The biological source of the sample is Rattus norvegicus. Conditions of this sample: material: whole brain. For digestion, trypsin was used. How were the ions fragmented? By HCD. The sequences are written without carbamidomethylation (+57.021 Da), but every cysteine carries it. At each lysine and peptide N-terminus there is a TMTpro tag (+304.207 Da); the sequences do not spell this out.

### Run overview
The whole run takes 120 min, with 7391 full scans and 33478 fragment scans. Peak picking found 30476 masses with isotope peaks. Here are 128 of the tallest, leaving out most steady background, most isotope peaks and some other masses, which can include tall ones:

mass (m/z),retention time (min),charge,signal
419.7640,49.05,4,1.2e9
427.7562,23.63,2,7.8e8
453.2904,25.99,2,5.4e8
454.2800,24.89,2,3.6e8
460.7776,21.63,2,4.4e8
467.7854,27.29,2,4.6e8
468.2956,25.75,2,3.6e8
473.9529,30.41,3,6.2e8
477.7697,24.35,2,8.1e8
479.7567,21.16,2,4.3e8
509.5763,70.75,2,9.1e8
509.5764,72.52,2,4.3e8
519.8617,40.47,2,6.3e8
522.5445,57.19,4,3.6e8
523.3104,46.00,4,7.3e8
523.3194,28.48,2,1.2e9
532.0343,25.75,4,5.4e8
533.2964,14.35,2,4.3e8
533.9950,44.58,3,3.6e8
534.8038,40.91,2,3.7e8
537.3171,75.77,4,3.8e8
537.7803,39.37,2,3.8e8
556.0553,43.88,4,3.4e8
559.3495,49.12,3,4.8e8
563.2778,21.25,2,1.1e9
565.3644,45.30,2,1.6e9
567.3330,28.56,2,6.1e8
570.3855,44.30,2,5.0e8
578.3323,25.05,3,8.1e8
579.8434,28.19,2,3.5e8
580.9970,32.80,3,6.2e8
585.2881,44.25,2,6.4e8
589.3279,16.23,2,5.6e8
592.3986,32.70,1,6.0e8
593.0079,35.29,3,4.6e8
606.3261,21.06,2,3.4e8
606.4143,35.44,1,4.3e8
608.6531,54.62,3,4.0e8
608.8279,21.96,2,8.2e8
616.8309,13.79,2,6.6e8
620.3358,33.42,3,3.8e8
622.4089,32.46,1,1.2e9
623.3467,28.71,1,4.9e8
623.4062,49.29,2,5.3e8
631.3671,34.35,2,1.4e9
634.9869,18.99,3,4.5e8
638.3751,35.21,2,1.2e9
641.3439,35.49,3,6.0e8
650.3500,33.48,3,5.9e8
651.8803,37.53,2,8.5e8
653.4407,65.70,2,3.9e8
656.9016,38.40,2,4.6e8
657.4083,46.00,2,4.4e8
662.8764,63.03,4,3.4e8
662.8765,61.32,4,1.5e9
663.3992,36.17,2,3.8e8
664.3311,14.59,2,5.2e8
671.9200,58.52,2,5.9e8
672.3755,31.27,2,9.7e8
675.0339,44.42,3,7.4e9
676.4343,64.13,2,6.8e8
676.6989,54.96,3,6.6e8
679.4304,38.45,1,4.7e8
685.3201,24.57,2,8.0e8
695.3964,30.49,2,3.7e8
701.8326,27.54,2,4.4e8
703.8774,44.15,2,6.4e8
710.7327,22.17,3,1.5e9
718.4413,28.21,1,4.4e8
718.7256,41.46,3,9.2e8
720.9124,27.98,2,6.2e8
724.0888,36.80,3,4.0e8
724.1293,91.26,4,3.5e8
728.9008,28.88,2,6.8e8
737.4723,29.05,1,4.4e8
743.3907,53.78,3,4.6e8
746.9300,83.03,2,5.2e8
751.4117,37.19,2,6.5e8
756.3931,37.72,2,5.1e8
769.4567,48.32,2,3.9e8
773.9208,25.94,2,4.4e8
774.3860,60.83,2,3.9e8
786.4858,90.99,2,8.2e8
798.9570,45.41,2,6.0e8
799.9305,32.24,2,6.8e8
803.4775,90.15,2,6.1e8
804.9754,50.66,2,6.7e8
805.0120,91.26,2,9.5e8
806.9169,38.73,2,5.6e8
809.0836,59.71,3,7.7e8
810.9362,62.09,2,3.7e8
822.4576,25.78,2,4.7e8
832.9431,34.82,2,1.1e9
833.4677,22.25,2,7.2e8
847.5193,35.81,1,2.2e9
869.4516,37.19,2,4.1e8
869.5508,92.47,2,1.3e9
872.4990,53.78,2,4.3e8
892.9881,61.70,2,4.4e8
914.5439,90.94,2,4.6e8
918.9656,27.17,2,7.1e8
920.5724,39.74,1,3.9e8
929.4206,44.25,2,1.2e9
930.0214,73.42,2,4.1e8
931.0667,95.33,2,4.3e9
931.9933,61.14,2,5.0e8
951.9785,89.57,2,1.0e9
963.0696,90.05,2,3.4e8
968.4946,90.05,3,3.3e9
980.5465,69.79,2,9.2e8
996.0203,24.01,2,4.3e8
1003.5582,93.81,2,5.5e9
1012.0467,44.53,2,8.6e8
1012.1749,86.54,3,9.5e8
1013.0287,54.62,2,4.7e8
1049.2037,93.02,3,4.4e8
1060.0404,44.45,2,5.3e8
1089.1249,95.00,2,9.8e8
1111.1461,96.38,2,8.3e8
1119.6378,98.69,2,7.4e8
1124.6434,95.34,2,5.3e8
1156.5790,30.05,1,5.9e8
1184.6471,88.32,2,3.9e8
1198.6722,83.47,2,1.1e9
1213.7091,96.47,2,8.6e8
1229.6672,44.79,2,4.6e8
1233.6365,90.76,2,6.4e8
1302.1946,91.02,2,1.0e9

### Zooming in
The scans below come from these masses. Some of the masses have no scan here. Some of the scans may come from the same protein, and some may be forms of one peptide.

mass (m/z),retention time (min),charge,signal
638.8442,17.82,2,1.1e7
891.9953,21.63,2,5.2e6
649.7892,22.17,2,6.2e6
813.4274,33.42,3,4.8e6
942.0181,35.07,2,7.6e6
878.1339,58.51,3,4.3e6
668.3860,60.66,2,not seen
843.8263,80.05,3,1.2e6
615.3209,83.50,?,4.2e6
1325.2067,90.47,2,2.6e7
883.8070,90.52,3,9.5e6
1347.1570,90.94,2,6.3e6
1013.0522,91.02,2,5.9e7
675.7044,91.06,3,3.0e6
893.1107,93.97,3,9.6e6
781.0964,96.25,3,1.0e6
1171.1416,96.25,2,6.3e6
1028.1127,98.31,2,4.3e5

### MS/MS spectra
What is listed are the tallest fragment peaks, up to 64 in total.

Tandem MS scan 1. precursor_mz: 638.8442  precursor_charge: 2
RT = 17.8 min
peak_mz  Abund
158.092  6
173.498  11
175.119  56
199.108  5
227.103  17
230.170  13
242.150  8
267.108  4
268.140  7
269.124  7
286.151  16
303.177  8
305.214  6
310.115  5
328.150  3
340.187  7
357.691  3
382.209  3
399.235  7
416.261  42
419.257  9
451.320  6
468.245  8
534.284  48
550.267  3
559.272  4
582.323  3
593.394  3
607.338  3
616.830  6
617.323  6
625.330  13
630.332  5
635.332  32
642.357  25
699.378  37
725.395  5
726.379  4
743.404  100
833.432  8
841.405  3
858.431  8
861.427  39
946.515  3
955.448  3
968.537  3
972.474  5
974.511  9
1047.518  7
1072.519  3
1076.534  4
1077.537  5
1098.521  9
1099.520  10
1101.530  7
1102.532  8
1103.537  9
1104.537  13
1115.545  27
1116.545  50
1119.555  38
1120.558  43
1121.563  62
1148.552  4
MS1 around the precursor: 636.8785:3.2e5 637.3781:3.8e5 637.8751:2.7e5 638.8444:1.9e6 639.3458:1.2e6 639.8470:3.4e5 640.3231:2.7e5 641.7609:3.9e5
Assignments: 175.119 (y1 +R), 303.177 (y2 +Q), 416.261 (y3 +I), 642.357 (y5 +PE), 743.404 (y6 +T), 858.431 (y7 +D), 419.257 (b1 +N), 534.284 (b2 +D), 635.332 (b3 +T), 861.427 (b5 +PE), 974.511 (b6 +I), 158.092 (y1-NH3), 286.151 (y2-NH3), 399.235 (y3-NH3), 625.330 (y5-NH3), 725.395 (y6-H2O), 726.379 (y6-NH3), 841.405 (y7-NH3), 617.323 (b3-H2O), 607.338 (a3), 833.432 (a5), 946.515 (a6), 630.332 (p-NH3 2+), 199.108 (internal TP), 227.103 (internal PE), 242.150 (internal IQ), 328.150 (internal TPE), 340.187 (internal PEI), 468.245 (internal PEIQ), 305.214 (tag ion)
Ranking: {"NDTPEIQR": "high"}
Source protein: P-type phospholipid transporter (Abcb1a, A0A9K3Y745)

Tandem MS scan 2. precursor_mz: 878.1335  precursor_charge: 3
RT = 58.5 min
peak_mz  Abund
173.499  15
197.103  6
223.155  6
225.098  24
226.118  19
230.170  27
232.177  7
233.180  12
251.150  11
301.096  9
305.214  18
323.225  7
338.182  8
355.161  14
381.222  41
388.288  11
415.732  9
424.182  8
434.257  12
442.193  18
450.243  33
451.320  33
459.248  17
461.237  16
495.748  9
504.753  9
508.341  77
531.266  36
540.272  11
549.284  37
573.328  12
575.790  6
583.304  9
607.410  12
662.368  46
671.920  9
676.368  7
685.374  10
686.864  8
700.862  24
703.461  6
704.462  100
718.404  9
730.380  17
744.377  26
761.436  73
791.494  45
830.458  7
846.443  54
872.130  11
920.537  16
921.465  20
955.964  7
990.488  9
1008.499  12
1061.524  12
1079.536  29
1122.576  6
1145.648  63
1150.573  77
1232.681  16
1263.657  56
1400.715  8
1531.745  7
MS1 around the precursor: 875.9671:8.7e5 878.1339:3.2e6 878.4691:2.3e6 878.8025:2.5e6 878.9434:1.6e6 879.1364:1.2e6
Assignments: 451.320 (y1 +K), 508.341 (y2 +G), 607.410 (y3 +V), 704.462 (y4 +P), 791.494 (y5 +S), 920.537 (y6 +E), 1145.648 (y8 +PQ), 573.328 (y8 2+), 1232.681 (y9 +S), 685.374 (y10 2+ +H), 434.257 (b1 +E), 549.284 (b2 +D), 662.368 (b3 +L), 761.436 (b4 +V), 921.465 (b5 +C), 1008.499 (b6 +S), 1079.536 (b7 +A), 1150.573 (b8 +A), 1263.657 (b9 +L), 1400.715 (b10 +H), 700.862 (b10 2+), 744.377 (b11 2+ +S), 676.368 (y10-H2O 2+), 990.488 (b6-H2O), 1061.524 (b7-H2O), 955.964 (b15-H2O 2+), 1122.576 (a8), 872.130 (p-H2O 3+), 197.103 (internal HS-CO), 223.155 (internal LH-CO), 225.098 (internal HS), 226.118 (internal PQ), 251.150 (internal LH), 338.182 (internal LHS), 355.161 (internal PQE), 442.193 (internal SPQE), 305.214 (tag ion)
Ranking: {"EDLVCSAALHSPQESPVGK": "high"}
Source protein: Reticulon-4 (Rtn4, Q9JK11)

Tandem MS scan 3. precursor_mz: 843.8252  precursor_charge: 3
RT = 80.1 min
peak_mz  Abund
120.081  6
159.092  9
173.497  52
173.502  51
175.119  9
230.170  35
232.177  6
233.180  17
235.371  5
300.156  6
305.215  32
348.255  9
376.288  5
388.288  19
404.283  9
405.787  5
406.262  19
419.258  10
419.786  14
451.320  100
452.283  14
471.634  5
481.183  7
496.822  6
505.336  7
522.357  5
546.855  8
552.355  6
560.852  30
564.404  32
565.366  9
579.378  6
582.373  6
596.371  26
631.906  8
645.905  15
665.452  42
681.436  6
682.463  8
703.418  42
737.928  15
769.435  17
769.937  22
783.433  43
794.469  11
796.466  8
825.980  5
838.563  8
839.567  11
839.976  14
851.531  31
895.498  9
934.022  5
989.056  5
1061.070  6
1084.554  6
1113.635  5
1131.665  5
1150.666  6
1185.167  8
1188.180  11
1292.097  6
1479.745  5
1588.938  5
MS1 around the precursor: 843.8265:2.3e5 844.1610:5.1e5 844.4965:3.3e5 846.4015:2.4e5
Assignments: 451.320 (y1 +K), 564.404 (y2 +I), 665.452 (y3 +T), 851.531 (y4 +W), 406.262 (b1 +T), 838.563 (b2 +K), 419.786 (b2 2+), 496.822 (b4 2+ +PG), 560.852 (b5 2+ +Q), 596.371 (b6 2+ +A), 645.905 (b7 2+ +V), 703.418 (b8 2+ +D), 783.433 (b9 2+ +C), 839.976 (b10 2+ +I), 159.092 (W immonium), 305.215 (tag ion)
Ranking: {"TKPGQAVDCIWTIK": "high"}
Source protein: Neuropilin and tolloid-like protein 2 (Neto2, C6K2K4)

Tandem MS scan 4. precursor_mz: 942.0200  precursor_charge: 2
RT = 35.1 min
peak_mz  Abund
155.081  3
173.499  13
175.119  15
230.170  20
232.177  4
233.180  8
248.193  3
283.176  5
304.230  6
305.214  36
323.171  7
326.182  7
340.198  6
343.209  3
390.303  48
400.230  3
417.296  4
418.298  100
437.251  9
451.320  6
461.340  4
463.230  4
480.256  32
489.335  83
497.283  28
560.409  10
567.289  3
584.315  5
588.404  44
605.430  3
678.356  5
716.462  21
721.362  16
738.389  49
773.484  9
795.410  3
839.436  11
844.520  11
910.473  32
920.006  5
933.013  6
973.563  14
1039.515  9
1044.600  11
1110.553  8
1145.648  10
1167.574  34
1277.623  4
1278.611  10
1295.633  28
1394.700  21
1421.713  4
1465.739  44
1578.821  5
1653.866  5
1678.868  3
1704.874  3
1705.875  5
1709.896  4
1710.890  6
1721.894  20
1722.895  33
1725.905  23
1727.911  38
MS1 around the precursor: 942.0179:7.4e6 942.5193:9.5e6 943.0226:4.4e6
Assignments: 175.119 (y1 +R), 343.209 (y3 +PA), 400.230 (y4 +G), 497.283 (y5 +P), 584.315 (y6 +S), 738.389 (y8 +PG), 839.436 (y9 +T), 910.473 (y10 +A), 1039.515 (y11 +E), 1110.553 (y12 +A), 1167.574 (y13 +G), 1295.633 (y14 +Q), 1394.700 (y15 +V), 1465.739 (y16 +A), 418.298 (b1 +I), 489.335 (b2 +A), 588.404 (b3 +V), 716.462 (b4 +Q), 773.484 (b5 +G), 844.520 (b6 +A), 973.563 (b7 +E), 1044.600 (b8 +A), 1145.648 (b9 +T), 326.182 (y3-NH3), 480.256 (y5-NH3), 567.289 (y6-NH3), 721.362 (y8-NH3), 1277.623 (y14-H2O), 1278.611 (y14-NH3), 390.303 (a1), 461.340 (a2), 560.409 (a3), 933.013 (p-H2O 2+), 155.081 (internal PG), 323.171 (internal PGPA), 305.214 (tag ion)
Ranking: {"IAVQGAEATPGSPGPAR": "high"}
Source protein: non-specific serine/threonine protein kinase (Mast3, A0A8I6A5R8)

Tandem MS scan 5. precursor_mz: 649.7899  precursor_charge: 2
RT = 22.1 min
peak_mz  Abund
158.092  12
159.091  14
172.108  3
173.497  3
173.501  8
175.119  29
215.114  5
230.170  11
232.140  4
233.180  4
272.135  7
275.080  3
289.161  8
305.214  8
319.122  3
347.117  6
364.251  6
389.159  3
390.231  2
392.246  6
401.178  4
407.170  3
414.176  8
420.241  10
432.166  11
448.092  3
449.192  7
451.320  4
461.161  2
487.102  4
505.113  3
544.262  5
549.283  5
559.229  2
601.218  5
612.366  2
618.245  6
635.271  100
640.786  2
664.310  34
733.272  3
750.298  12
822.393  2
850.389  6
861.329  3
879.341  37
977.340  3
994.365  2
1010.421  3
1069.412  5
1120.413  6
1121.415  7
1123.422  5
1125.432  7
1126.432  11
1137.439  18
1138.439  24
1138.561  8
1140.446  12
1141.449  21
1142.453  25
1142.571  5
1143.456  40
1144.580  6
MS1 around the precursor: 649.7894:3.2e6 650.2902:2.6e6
Assignments: 175.119 (y1 +R), 232.140 (y2 +G), 289.161 (y3 +G), 449.192 (y4 +C), 635.271 (y5 +W), 750.298 (y6 +D), 879.341 (y7 +E), 420.241 (b1 +D), 549.283 (b2 +E), 664.310 (b3 +D), 850.389 (b4 +W), 1010.421 (b5 +C), 158.092 (y1-NH3), 215.114 (y2-NH3), 272.135 (y3-NH3), 432.166 (y4-NH3), 618.245 (y5-NH3), 733.272 (y6-NH3), 861.329 (y7-H2O), 392.246 (a1), 822.393 (a4), 640.786 (p-H2O 2+), 275.080 (internal CGG), 319.122 (internal WC-CO), 347.117 (internal WC), 461.161 (internal WCGG), 159.091 (W immonium), 305.214 (tag ion)
Ranking: {"DEDWCGGR": "high"}
Source protein: Kalirin (Kalrn, P97924)

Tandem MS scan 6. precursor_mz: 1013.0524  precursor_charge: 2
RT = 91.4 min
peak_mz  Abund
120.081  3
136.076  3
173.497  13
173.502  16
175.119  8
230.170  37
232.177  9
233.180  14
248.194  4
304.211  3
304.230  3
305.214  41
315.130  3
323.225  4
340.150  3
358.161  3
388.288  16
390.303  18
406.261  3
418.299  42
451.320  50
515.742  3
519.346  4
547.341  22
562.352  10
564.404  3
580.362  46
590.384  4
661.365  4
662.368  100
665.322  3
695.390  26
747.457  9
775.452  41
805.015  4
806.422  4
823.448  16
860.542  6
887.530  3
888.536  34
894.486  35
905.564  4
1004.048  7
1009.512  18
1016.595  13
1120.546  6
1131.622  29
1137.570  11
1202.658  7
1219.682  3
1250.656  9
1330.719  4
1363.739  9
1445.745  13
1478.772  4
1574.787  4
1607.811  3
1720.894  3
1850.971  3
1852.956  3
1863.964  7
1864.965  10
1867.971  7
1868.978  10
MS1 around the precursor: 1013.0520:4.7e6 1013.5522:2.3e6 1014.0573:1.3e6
Assignments: 451.320 (y1 +K), 580.362 (y2 +E), 695.390 (y3 +D), 823.448 (y4 +Q), 894.486 (y5 +A), 1009.512 (y6 +D), 1137.570 (y7 +Q), 1250.656 (y8 +L), 1363.739 (y9 +L), 1478.772 (y10 +D), 1607.811 (y11 +E), 418.299 (b1 +L), 547.341 (b2 +E), 662.368 (b3 +D), 775.452 (b4 +L), 888.536 (b5 +L), 1016.595 (b6 +Q), 1131.622 (b7 +D), 1202.658 (b8 +A), 1330.719 (b9 +Q), 1445.745 (b10 +D), 1574.787 (b11 +E), 562.352 (y2-H2O), 806.422 (y4-NH3), 1120.546 (y7-NH3), 390.303 (a1), 519.346 (a2), 747.457 (a4), 860.542 (a5), 1004.048 (p-H2O 2+), 315.130 (internal QDA), 340.150 (internal EDL-H2O), 358.161 (internal EDL), 305.214 (tag ion)
Ranking: {"LEDLLQDAQDEK": "high"}
Source protein: Plectin (Plec, P30427)

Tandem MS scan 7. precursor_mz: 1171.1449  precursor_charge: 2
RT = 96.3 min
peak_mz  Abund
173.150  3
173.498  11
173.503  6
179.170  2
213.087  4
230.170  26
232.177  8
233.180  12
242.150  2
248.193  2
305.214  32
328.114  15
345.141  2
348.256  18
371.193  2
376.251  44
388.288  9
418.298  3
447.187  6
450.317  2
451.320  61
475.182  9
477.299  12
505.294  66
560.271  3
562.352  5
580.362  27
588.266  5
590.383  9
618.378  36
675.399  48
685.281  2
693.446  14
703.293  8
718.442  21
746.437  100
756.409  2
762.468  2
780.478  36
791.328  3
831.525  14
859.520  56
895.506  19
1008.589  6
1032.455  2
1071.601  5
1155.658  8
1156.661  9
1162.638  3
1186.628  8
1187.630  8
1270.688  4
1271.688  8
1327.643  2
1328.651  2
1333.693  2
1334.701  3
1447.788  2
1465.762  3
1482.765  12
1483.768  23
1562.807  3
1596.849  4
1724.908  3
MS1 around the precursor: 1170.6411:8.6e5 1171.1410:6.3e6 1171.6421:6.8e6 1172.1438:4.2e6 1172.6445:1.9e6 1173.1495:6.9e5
Assignments: 451.320 (y1 +K), 580.362 (y2 +E), 693.446 (y3 +L), 780.478 (y4 +S), 895.506 (y5 +D), 1008.589 (y6 +I), 1155.658 (y7 +F), 1270.688 (y8 +D), 1482.765 (y10 +PD), 376.251 (b1 +A), 505.294 (b2 +E), 618.378 (b3 +L), 675.399 (b4 +G), 746.437 (b5 +A), 859.520 (b6 +L), 1071.601 (b8 +PD), 1186.628 (b9 +D), 1333.693 (b10 +F), 562.352 (y2-H2O), 762.468 (y4-H2O), 348.256 (a1), 477.299 (a2), 590.383 (a3), 718.442 (a5), 831.525 (a6), 1162.638 (p-NH3 2+), 213.087 (internal PD), 242.150 (internal LGA), 328.114 (internal PDD), 371.193 (internal ELGA), 475.182 (internal PDDF), 588.266 (internal PDDFI), 703.293 (internal PDDFID), 305.214 (tag ion), 1156.661 (y7 isotope), 1187.630 (b9 isotope), 1334.701 (b10 isotope)
Ranking: {"AELGALPDDFIDSLEK": "high"}
Source protein: Neurolysin, mitochondrial (Nln, P42676)

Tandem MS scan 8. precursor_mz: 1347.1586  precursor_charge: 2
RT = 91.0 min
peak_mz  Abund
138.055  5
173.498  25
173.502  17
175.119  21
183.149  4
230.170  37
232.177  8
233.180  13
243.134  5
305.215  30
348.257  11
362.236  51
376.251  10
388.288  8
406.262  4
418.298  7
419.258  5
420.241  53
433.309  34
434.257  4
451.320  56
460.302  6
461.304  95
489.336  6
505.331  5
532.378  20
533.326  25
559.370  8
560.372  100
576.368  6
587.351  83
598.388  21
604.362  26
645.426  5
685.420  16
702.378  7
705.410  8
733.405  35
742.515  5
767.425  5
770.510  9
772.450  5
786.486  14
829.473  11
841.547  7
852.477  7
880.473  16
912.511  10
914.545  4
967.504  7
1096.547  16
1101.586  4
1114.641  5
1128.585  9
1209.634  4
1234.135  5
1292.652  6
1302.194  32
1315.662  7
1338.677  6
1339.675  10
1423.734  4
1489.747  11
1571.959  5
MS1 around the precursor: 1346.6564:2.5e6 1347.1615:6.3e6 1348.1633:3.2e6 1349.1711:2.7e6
Assignments: 451.320 (y1 +K), 598.388 (y2 +F), 685.420 (y3 +S), 772.450 (y4 +S), 829.473 (y5 +G), 420.241 (b1 +D), 533.326 (b2 +L), 604.362 (b3 +A), 733.405 (b4 +E), 880.473 (b5 +F), 967.504 (b6 +S), 1096.547 (b7 +E), 1209.634 (b8 +L), 1338.677 (b9 +E), 433.309 (y1-H2O), 912.511 (y6-CH4SO), 1128.585 (y8-CH4SO), 505.331 (a2), 576.368 (a3), 705.410 (a4), 852.477 (a5), 305.215 (tag ion), 1339.675 (b9 isotope)
Ranking: {"DLAEFSELEYSEM[Oxidation]GSSFK": "high"}
Source protein: Reticulon-4 (Rtn4, Q9JK11)

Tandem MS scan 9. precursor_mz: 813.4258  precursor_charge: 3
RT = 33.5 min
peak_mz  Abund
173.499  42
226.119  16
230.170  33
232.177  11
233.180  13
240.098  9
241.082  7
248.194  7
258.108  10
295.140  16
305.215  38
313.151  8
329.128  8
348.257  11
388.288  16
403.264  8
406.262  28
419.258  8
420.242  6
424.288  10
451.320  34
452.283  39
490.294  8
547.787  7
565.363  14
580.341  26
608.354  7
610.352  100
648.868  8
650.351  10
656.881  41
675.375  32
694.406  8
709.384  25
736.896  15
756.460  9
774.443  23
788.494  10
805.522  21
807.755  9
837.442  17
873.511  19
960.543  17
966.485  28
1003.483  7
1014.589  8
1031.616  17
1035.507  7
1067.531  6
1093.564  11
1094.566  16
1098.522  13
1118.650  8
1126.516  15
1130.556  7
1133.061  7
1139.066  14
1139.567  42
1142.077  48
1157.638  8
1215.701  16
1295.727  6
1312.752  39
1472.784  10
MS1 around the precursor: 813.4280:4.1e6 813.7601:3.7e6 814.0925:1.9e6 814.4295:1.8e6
Assignments: 451.320 (y1 +K), 805.522 (y4 +PTR), 403.264 (y4 2+), 1031.616 (y6 +PE), 1118.650 (y7 +S), 1215.701 (y8 +P), 608.354 (y8 2+), 1312.752 (y9 +P), 656.881 (y9 2+), 1472.784 (y10 +C), 736.896 (y10 2+), 452.283 (b1 +F), 580.341 (b2 +Q), 709.384 (b3 +E), 837.442 (b4 +Q), 966.485 (b5 +E), 1126.516 (b6 +C), 788.494 (y4-NH3), 1014.589 (y6-NH3), 1295.727 (y9-NH3), 424.288 (a1), 1098.522 (a6), 807.755 (p-NH3 3+), 305.215 (tag ion)
Ranking: {"FQEQECPPSPEPTRK": "high"}
Source protein: RCG40097 (Rras2, F7ESH4)
Probable second peptide in the scan: NAGQVVSPQSAPACAENK (3+, m/z 812.76): 490.294 (b2), 565.363 (y2), 675.375 (b4), 694.406 (y3), 774.443 (b5), 873.511 (b6), 960.543 (b7), 1093.564 (y7)

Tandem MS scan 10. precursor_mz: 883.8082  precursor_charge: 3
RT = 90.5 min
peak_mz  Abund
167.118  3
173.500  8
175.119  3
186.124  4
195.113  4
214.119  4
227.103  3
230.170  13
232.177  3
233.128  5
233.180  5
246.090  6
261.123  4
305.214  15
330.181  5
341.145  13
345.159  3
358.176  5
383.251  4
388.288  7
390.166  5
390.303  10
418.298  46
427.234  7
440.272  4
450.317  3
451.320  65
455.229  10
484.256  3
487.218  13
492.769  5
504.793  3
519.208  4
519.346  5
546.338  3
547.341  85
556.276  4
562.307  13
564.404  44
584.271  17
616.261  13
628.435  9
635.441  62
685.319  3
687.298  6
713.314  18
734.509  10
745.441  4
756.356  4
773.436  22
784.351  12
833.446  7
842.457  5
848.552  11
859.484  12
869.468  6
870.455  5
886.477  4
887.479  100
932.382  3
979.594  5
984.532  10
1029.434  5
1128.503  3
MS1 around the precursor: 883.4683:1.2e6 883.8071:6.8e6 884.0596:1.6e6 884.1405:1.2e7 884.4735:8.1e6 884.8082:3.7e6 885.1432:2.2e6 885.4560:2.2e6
Assignments: 451.320 (y1 +K), 564.404 (y2 +L), 635.441 (y3 +A), 734.509 (y4 +V), 848.552 (y5 +N), 979.594 (y6 +M), 833.446 (y12 2+), 418.298 (b1 +L), 547.341 (b2 +E), 773.436 (b4 +PE), 887.479 (b5 +N), 984.532 (b6 +P), 869.468 (b5-H2O), 870.455 (b5-NH3), 390.303 (a1), 519.346 (a2), 745.441 (a4), 859.484 (a5), 167.118 (internal PP-CO), 186.124 (internal NV-CO), 195.113 (internal PP), 214.119 (internal NV), 227.103 (internal EP), 233.128 (internal PY-CO), 246.090 (internal MN), 261.123 (internal PY), 341.145 (internal PEN), 345.159 (internal MNV), 358.176 (internal PPY), 390.166 (internal PYE), 455.229 (internal PPPY), 487.218 (internal PPYE), 519.208 (internal PYEE), 584.271 (internal PPPYE), 616.261 (internal PPYEE), 687.298 (internal PPYEEA), 713.314 (internal PPPYEE), 305.214 (tag ion)
Ranking: {"LEPENPPPYEEAMNVALK": "high"}
Source protein: Reticulon-4 (Rtn4, Q9JK11)

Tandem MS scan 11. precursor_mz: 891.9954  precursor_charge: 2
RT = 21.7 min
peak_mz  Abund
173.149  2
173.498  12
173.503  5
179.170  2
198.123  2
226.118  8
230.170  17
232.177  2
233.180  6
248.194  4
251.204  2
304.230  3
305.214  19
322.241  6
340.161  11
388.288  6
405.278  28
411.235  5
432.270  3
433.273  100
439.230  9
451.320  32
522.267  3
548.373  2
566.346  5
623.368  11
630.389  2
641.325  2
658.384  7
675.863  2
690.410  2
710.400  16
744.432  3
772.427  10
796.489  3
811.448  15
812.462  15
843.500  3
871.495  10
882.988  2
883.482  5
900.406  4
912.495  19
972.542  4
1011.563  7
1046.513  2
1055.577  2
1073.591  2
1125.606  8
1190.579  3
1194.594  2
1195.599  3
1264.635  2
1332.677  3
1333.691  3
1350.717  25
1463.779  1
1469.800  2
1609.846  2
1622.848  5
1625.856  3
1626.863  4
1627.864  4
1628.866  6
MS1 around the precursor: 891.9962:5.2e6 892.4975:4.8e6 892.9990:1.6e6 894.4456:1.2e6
Assignments: 451.320 (y1 +K), 566.346 (y2 +D), 623.368 (y3 +G), 871.495 (y5 +FT), 972.542 (y6 +T), 1073.591 (y7 +T), 710.400 (b3 +LEY), 811.448 (b4 +T), 912.495 (b5 +T), 1332.677 (b9), 1055.577 (y7-H2O), 882.988 (p-H2O 2+), 883.482 (p-NH3 2+), 305.214 (tag ion), 1333.691 (b9 isotope)
Ranking: {"LEYTTFTGDK": "high"}
Source protein: Fibrous sheath CABYR-binding protein (Fscb, Q4V7A4)

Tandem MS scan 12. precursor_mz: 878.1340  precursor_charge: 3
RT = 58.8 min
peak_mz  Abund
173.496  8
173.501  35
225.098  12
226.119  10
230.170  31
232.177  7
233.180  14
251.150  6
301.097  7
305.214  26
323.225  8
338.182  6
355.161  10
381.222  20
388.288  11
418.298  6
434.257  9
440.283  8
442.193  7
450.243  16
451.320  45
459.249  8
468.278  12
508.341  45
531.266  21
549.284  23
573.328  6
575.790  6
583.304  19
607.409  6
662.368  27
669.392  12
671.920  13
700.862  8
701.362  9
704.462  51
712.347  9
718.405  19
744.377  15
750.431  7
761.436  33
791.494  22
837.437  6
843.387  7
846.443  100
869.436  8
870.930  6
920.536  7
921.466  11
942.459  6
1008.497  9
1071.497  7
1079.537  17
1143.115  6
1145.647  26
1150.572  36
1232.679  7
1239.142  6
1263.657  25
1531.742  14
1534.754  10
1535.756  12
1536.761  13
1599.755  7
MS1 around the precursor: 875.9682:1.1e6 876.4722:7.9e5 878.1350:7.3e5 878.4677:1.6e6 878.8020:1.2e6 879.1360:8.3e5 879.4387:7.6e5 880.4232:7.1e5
The same precursor as scan 2 and at about the same time. Recurring here: scan 2's y2, y3, y4, y5, y6, y8, y8 2+ and y9.
Assignments: 451.320 (y1 +K), 508.341 (y2 +G), 607.409 (y3 +V), 704.462 (y4 +P), 791.494 (y5 +S), 920.536 (y6 +E), 1145.647 (y8 +PQ), 573.328 (y8 2+), 1232.679 (y9 +S), 434.257 (b1 +E), 549.284 (b2 +D), 662.368 (b3 +L), 761.436 (b4 +V), 921.466 (b5 +C), 1008.497 (b6 +S), 1079.537 (b7 +A), 1150.572 (b8 +A), 1263.657 (b9 +L), 700.862 (b10 2+ +H), 744.377 (b11 2+ +S), 225.098 (internal HS), 226.119 (internal PQ), 251.150 (internal LH), 338.182 (internal LHS), 355.161 (internal PQE), 442.193 (internal SPQE), 305.214 (tag ion), 701.362 (b10 2+ isotope)
Ranking: {"EDLVCSAALHSPQESPVGK": "high"}
Source protein: Reticulon-4 (Rtn4, Q9JK11)

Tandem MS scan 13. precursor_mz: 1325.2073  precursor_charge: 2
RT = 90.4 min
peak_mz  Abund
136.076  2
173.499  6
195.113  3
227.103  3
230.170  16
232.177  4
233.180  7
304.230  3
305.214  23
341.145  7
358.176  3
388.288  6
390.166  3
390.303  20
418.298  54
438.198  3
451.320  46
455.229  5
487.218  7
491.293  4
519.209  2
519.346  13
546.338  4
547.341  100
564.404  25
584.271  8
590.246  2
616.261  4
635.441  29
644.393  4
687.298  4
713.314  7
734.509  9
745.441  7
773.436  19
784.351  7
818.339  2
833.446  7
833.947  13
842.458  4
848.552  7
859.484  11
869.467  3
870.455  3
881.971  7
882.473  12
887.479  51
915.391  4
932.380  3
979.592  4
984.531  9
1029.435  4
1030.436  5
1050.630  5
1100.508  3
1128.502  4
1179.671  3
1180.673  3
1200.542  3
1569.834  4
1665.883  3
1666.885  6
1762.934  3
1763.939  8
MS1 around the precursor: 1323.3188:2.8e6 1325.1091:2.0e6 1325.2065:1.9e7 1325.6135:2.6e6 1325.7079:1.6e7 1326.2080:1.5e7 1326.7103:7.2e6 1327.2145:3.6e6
Same neutral mass as scan 10, at another charge and at about the same time. The peaks in common include that scan's b6, y1, y2, y3, y4, y5, y6 and y12 2+.
Assignments: 451.320 (y1 +K), 564.404 (y2 +L), 635.441 (y3 +A), 734.509 (y4 +V), 848.552 (y5 +N), 979.592 (y6 +M), 1050.630 (y7 +A), 1179.671 (y8 +E), 1665.883 (y12), 833.446 (y12 2+), 1762.934 (y13 +P), 881.971 (y13 2+), 418.298 (b1 +L), 547.341 (b2 +E), 644.393 (b3 +P), 773.436 (b4 +E), 887.479 (b5 +N), 984.531 (b6 +P), 869.467 (b5-H2O), 870.455 (b5-NH3), 390.303 (a1), 519.346 (a2), 745.441 (a4), 859.484 (a5), 195.113 (internal PP), 227.103 (internal EP), 341.145 (internal PEN), 358.176 (internal PPY), 390.166 (internal PYE), 438.198 (internal PENP), 455.229 (internal PPPY), 487.218 (internal PPYE), 519.209 (internal PYEE), 584.271 (internal PPPYE), 590.246 (internal PYEEA), 616.261 (internal PPYEE), 687.298 (internal PPYEEA), 713.314 (internal PPPYEE), 136.076 (Y immonium), 305.214 (tag ion), 833.947 (y12 2+ isotope), 882.473 (y13 2+ isotope), 1180.673 (y8 isotope), 1666.885 (y12 isotope)
Ranking: {"LEPENPPPYEEAMNVALK": "high"}
Source protein: Reticulon-4 (Rtn4, Q9JK11)

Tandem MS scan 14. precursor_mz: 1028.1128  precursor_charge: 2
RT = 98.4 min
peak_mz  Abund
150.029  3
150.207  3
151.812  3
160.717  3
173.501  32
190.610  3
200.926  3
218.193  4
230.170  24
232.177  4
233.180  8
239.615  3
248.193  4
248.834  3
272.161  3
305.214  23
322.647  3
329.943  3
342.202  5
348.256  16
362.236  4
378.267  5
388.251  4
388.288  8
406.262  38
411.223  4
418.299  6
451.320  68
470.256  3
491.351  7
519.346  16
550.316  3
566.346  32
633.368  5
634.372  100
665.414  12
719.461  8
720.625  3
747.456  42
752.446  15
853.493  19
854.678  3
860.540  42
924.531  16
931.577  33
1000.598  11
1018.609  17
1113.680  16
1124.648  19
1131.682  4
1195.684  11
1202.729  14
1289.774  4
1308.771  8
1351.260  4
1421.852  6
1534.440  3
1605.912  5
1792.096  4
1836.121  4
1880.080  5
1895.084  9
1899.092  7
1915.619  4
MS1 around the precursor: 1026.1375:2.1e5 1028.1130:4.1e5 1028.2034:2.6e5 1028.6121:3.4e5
Assignments: 451.320 (y1 +K), 566.346 (y2 +D), 665.414 (y3 +V), 752.446 (y4 +S), 853.493 (y5 +T), 924.531 (y6 +A), 1124.648 (y8 +SL), 1195.684 (y9 +A), 1308.771 (y10 +L), 1421.852 (y11 +I), 406.262 (b1 +T), 519.346 (b2 +I), 634.372 (b3 +D), 747.456 (b4 +I), 860.540 (b5 +L), 931.577 (b6 +A), 1018.609 (b7 +S), 1202.729 (b9 +LA), 1000.598 (b7-H2O), 1113.680 (b8-H2O), 378.267 (a1), 491.351 (a2), 719.461 (a4), 272.161 (internal LAS), 342.202 (internal IDI), 305.214 (tag ion)
Ranking: {"TIDILASLATSVDK": "high"}
Source protein: Gamma-tubulin complex component (Tubgcp2, A6HXD6)

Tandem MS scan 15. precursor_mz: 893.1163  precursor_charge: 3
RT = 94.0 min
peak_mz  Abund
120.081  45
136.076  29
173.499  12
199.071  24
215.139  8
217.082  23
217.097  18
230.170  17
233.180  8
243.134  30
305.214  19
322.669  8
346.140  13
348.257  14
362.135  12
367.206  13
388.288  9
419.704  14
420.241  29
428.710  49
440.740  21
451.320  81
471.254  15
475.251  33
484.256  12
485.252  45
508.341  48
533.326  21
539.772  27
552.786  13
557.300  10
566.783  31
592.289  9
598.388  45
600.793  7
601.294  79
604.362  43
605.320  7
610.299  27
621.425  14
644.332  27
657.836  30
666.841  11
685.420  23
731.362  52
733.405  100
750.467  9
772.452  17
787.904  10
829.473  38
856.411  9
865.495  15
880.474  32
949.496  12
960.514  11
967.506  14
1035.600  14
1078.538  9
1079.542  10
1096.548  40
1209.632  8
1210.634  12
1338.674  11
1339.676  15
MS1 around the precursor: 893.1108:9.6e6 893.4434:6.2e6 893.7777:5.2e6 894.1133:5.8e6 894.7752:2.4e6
Relative to scan 8, this peptide measures about 15.98 Da lighter. Recurring here: that scan's b7, b8, b9, y1, y2, y3, y4 and y5.
Assignments: 451.320 (y1 +K), 598.388 (y2 +F), 685.420 (y3 +S), 772.452 (y4 +S), 829.473 (y5 +G), 960.514 (y6 +M), 420.241 (b1 +D), 533.326 (b2 +L), 604.362 (b3 +A), 733.405 (b4 +E), 880.474 (b5 +F), 967.506 (b6 +S), 1096.548 (b7 +E), 1209.632 (b8 +L), 1338.674 (b9 +E), 949.496 (b6-H2O), 1078.538 (b7-H2O), 199.071 (internal SE-H2O), 215.139 (internal EL-CO), 217.082 (internal SE), 243.134 (internal EL), 120.081 (F immonium), 136.076 (Y immonium), 305.214 (tag ion), 1079.542 (b7-H2O isotope), 1210.634 (b8 isotope), 1339.676 (b9 isotope)
Ranking: {"DLAEFSELEYSEMGSSFK": "fairly high"}
Source protein: Reticulon-4 (Rtn4, Q9JK11)

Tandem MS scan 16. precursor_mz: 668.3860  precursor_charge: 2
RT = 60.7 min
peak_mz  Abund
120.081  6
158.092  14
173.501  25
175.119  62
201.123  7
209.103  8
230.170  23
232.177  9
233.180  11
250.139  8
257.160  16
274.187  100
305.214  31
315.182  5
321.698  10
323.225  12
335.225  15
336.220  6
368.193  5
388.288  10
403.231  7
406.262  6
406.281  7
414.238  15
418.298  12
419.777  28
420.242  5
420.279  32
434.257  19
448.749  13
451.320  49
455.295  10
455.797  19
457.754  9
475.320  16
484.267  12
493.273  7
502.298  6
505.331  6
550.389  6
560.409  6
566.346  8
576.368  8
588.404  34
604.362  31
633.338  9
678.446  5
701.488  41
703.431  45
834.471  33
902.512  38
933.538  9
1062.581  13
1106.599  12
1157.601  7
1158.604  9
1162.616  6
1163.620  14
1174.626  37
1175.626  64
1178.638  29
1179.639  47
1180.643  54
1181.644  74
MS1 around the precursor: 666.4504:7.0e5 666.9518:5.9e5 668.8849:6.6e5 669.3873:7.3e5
Assignments: 175.119 (y1 +R), 274.187 (y2 +V), 403.231 (y3 +E), 502.298 (y4 +V), 633.338 (y5 +M), 902.512 (y8 +GLV), 434.257 (b1 +E), 604.362 (b3 +GL), 703.431 (b4 +V), 834.471 (b5 +M), 933.538 (b6 +V), 1062.581 (b7 +E), 158.092 (y1-NH3), 257.160 (y2-NH3), 406.262 (a1), 576.368 (a3), 305.214 (tag ion)
Ranking: {"EGLVMVEVR": "high"}
Source protein: Staphylococcal nuclease domain-containing protein 1 (Snd1, Q66X93)

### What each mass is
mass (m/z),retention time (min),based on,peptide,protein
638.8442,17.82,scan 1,NDTPEIQR,Abcb1a
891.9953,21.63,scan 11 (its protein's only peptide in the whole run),LEYTTFTGDK,Fscb (rests on one peptide)
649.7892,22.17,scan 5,DEDWCGGR,Kalrn
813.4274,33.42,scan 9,FQEQECPPSPEPTRK,Rras2
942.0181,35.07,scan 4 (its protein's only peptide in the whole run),IAVQGAEATPGSPGPAR,Mast3 (rests on one peptide)
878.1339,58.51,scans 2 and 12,EDLVCSAALHSPQESPVGK,Rtn4
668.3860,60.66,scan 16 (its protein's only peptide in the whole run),EGLVMVEVR,Snd1 (rests on one peptide)
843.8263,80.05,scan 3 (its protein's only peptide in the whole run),TKPGQAVDCIWTIK,Neto2 (rests on one peptide)
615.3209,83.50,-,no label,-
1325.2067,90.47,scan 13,LEPENPPPYEEAMNVALK,Rtn4
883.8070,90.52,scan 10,LEPENPPPYEEAMNVALK,Rtn4
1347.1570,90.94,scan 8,DLAEFSELEYSEM[Oxidation]GSSFK,Rtn4
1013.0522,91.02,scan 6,LEDLLQDAQDEK,Plec
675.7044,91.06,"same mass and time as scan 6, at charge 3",LEDLLQDAQDEK,Plec
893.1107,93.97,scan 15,DLAEFSELEYSEMGSSFK,Rtn4
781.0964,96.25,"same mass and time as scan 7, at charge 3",AELGALPDDFIDSLEK,Nln
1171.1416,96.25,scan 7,AELGALPDDFIDSLEK,Nln
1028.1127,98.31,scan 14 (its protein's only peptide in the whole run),TIDILASLATSVDK,Tubgcp2 (rests on one peptide)

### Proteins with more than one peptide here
- Scans 2, 8, 10, 12, 13 and 15: 3 peptides of Reticulon-4 (Rtn4, Q9JK11). These scans cover residues 276-293, 319-337 and 629-646 of its 1163 residues.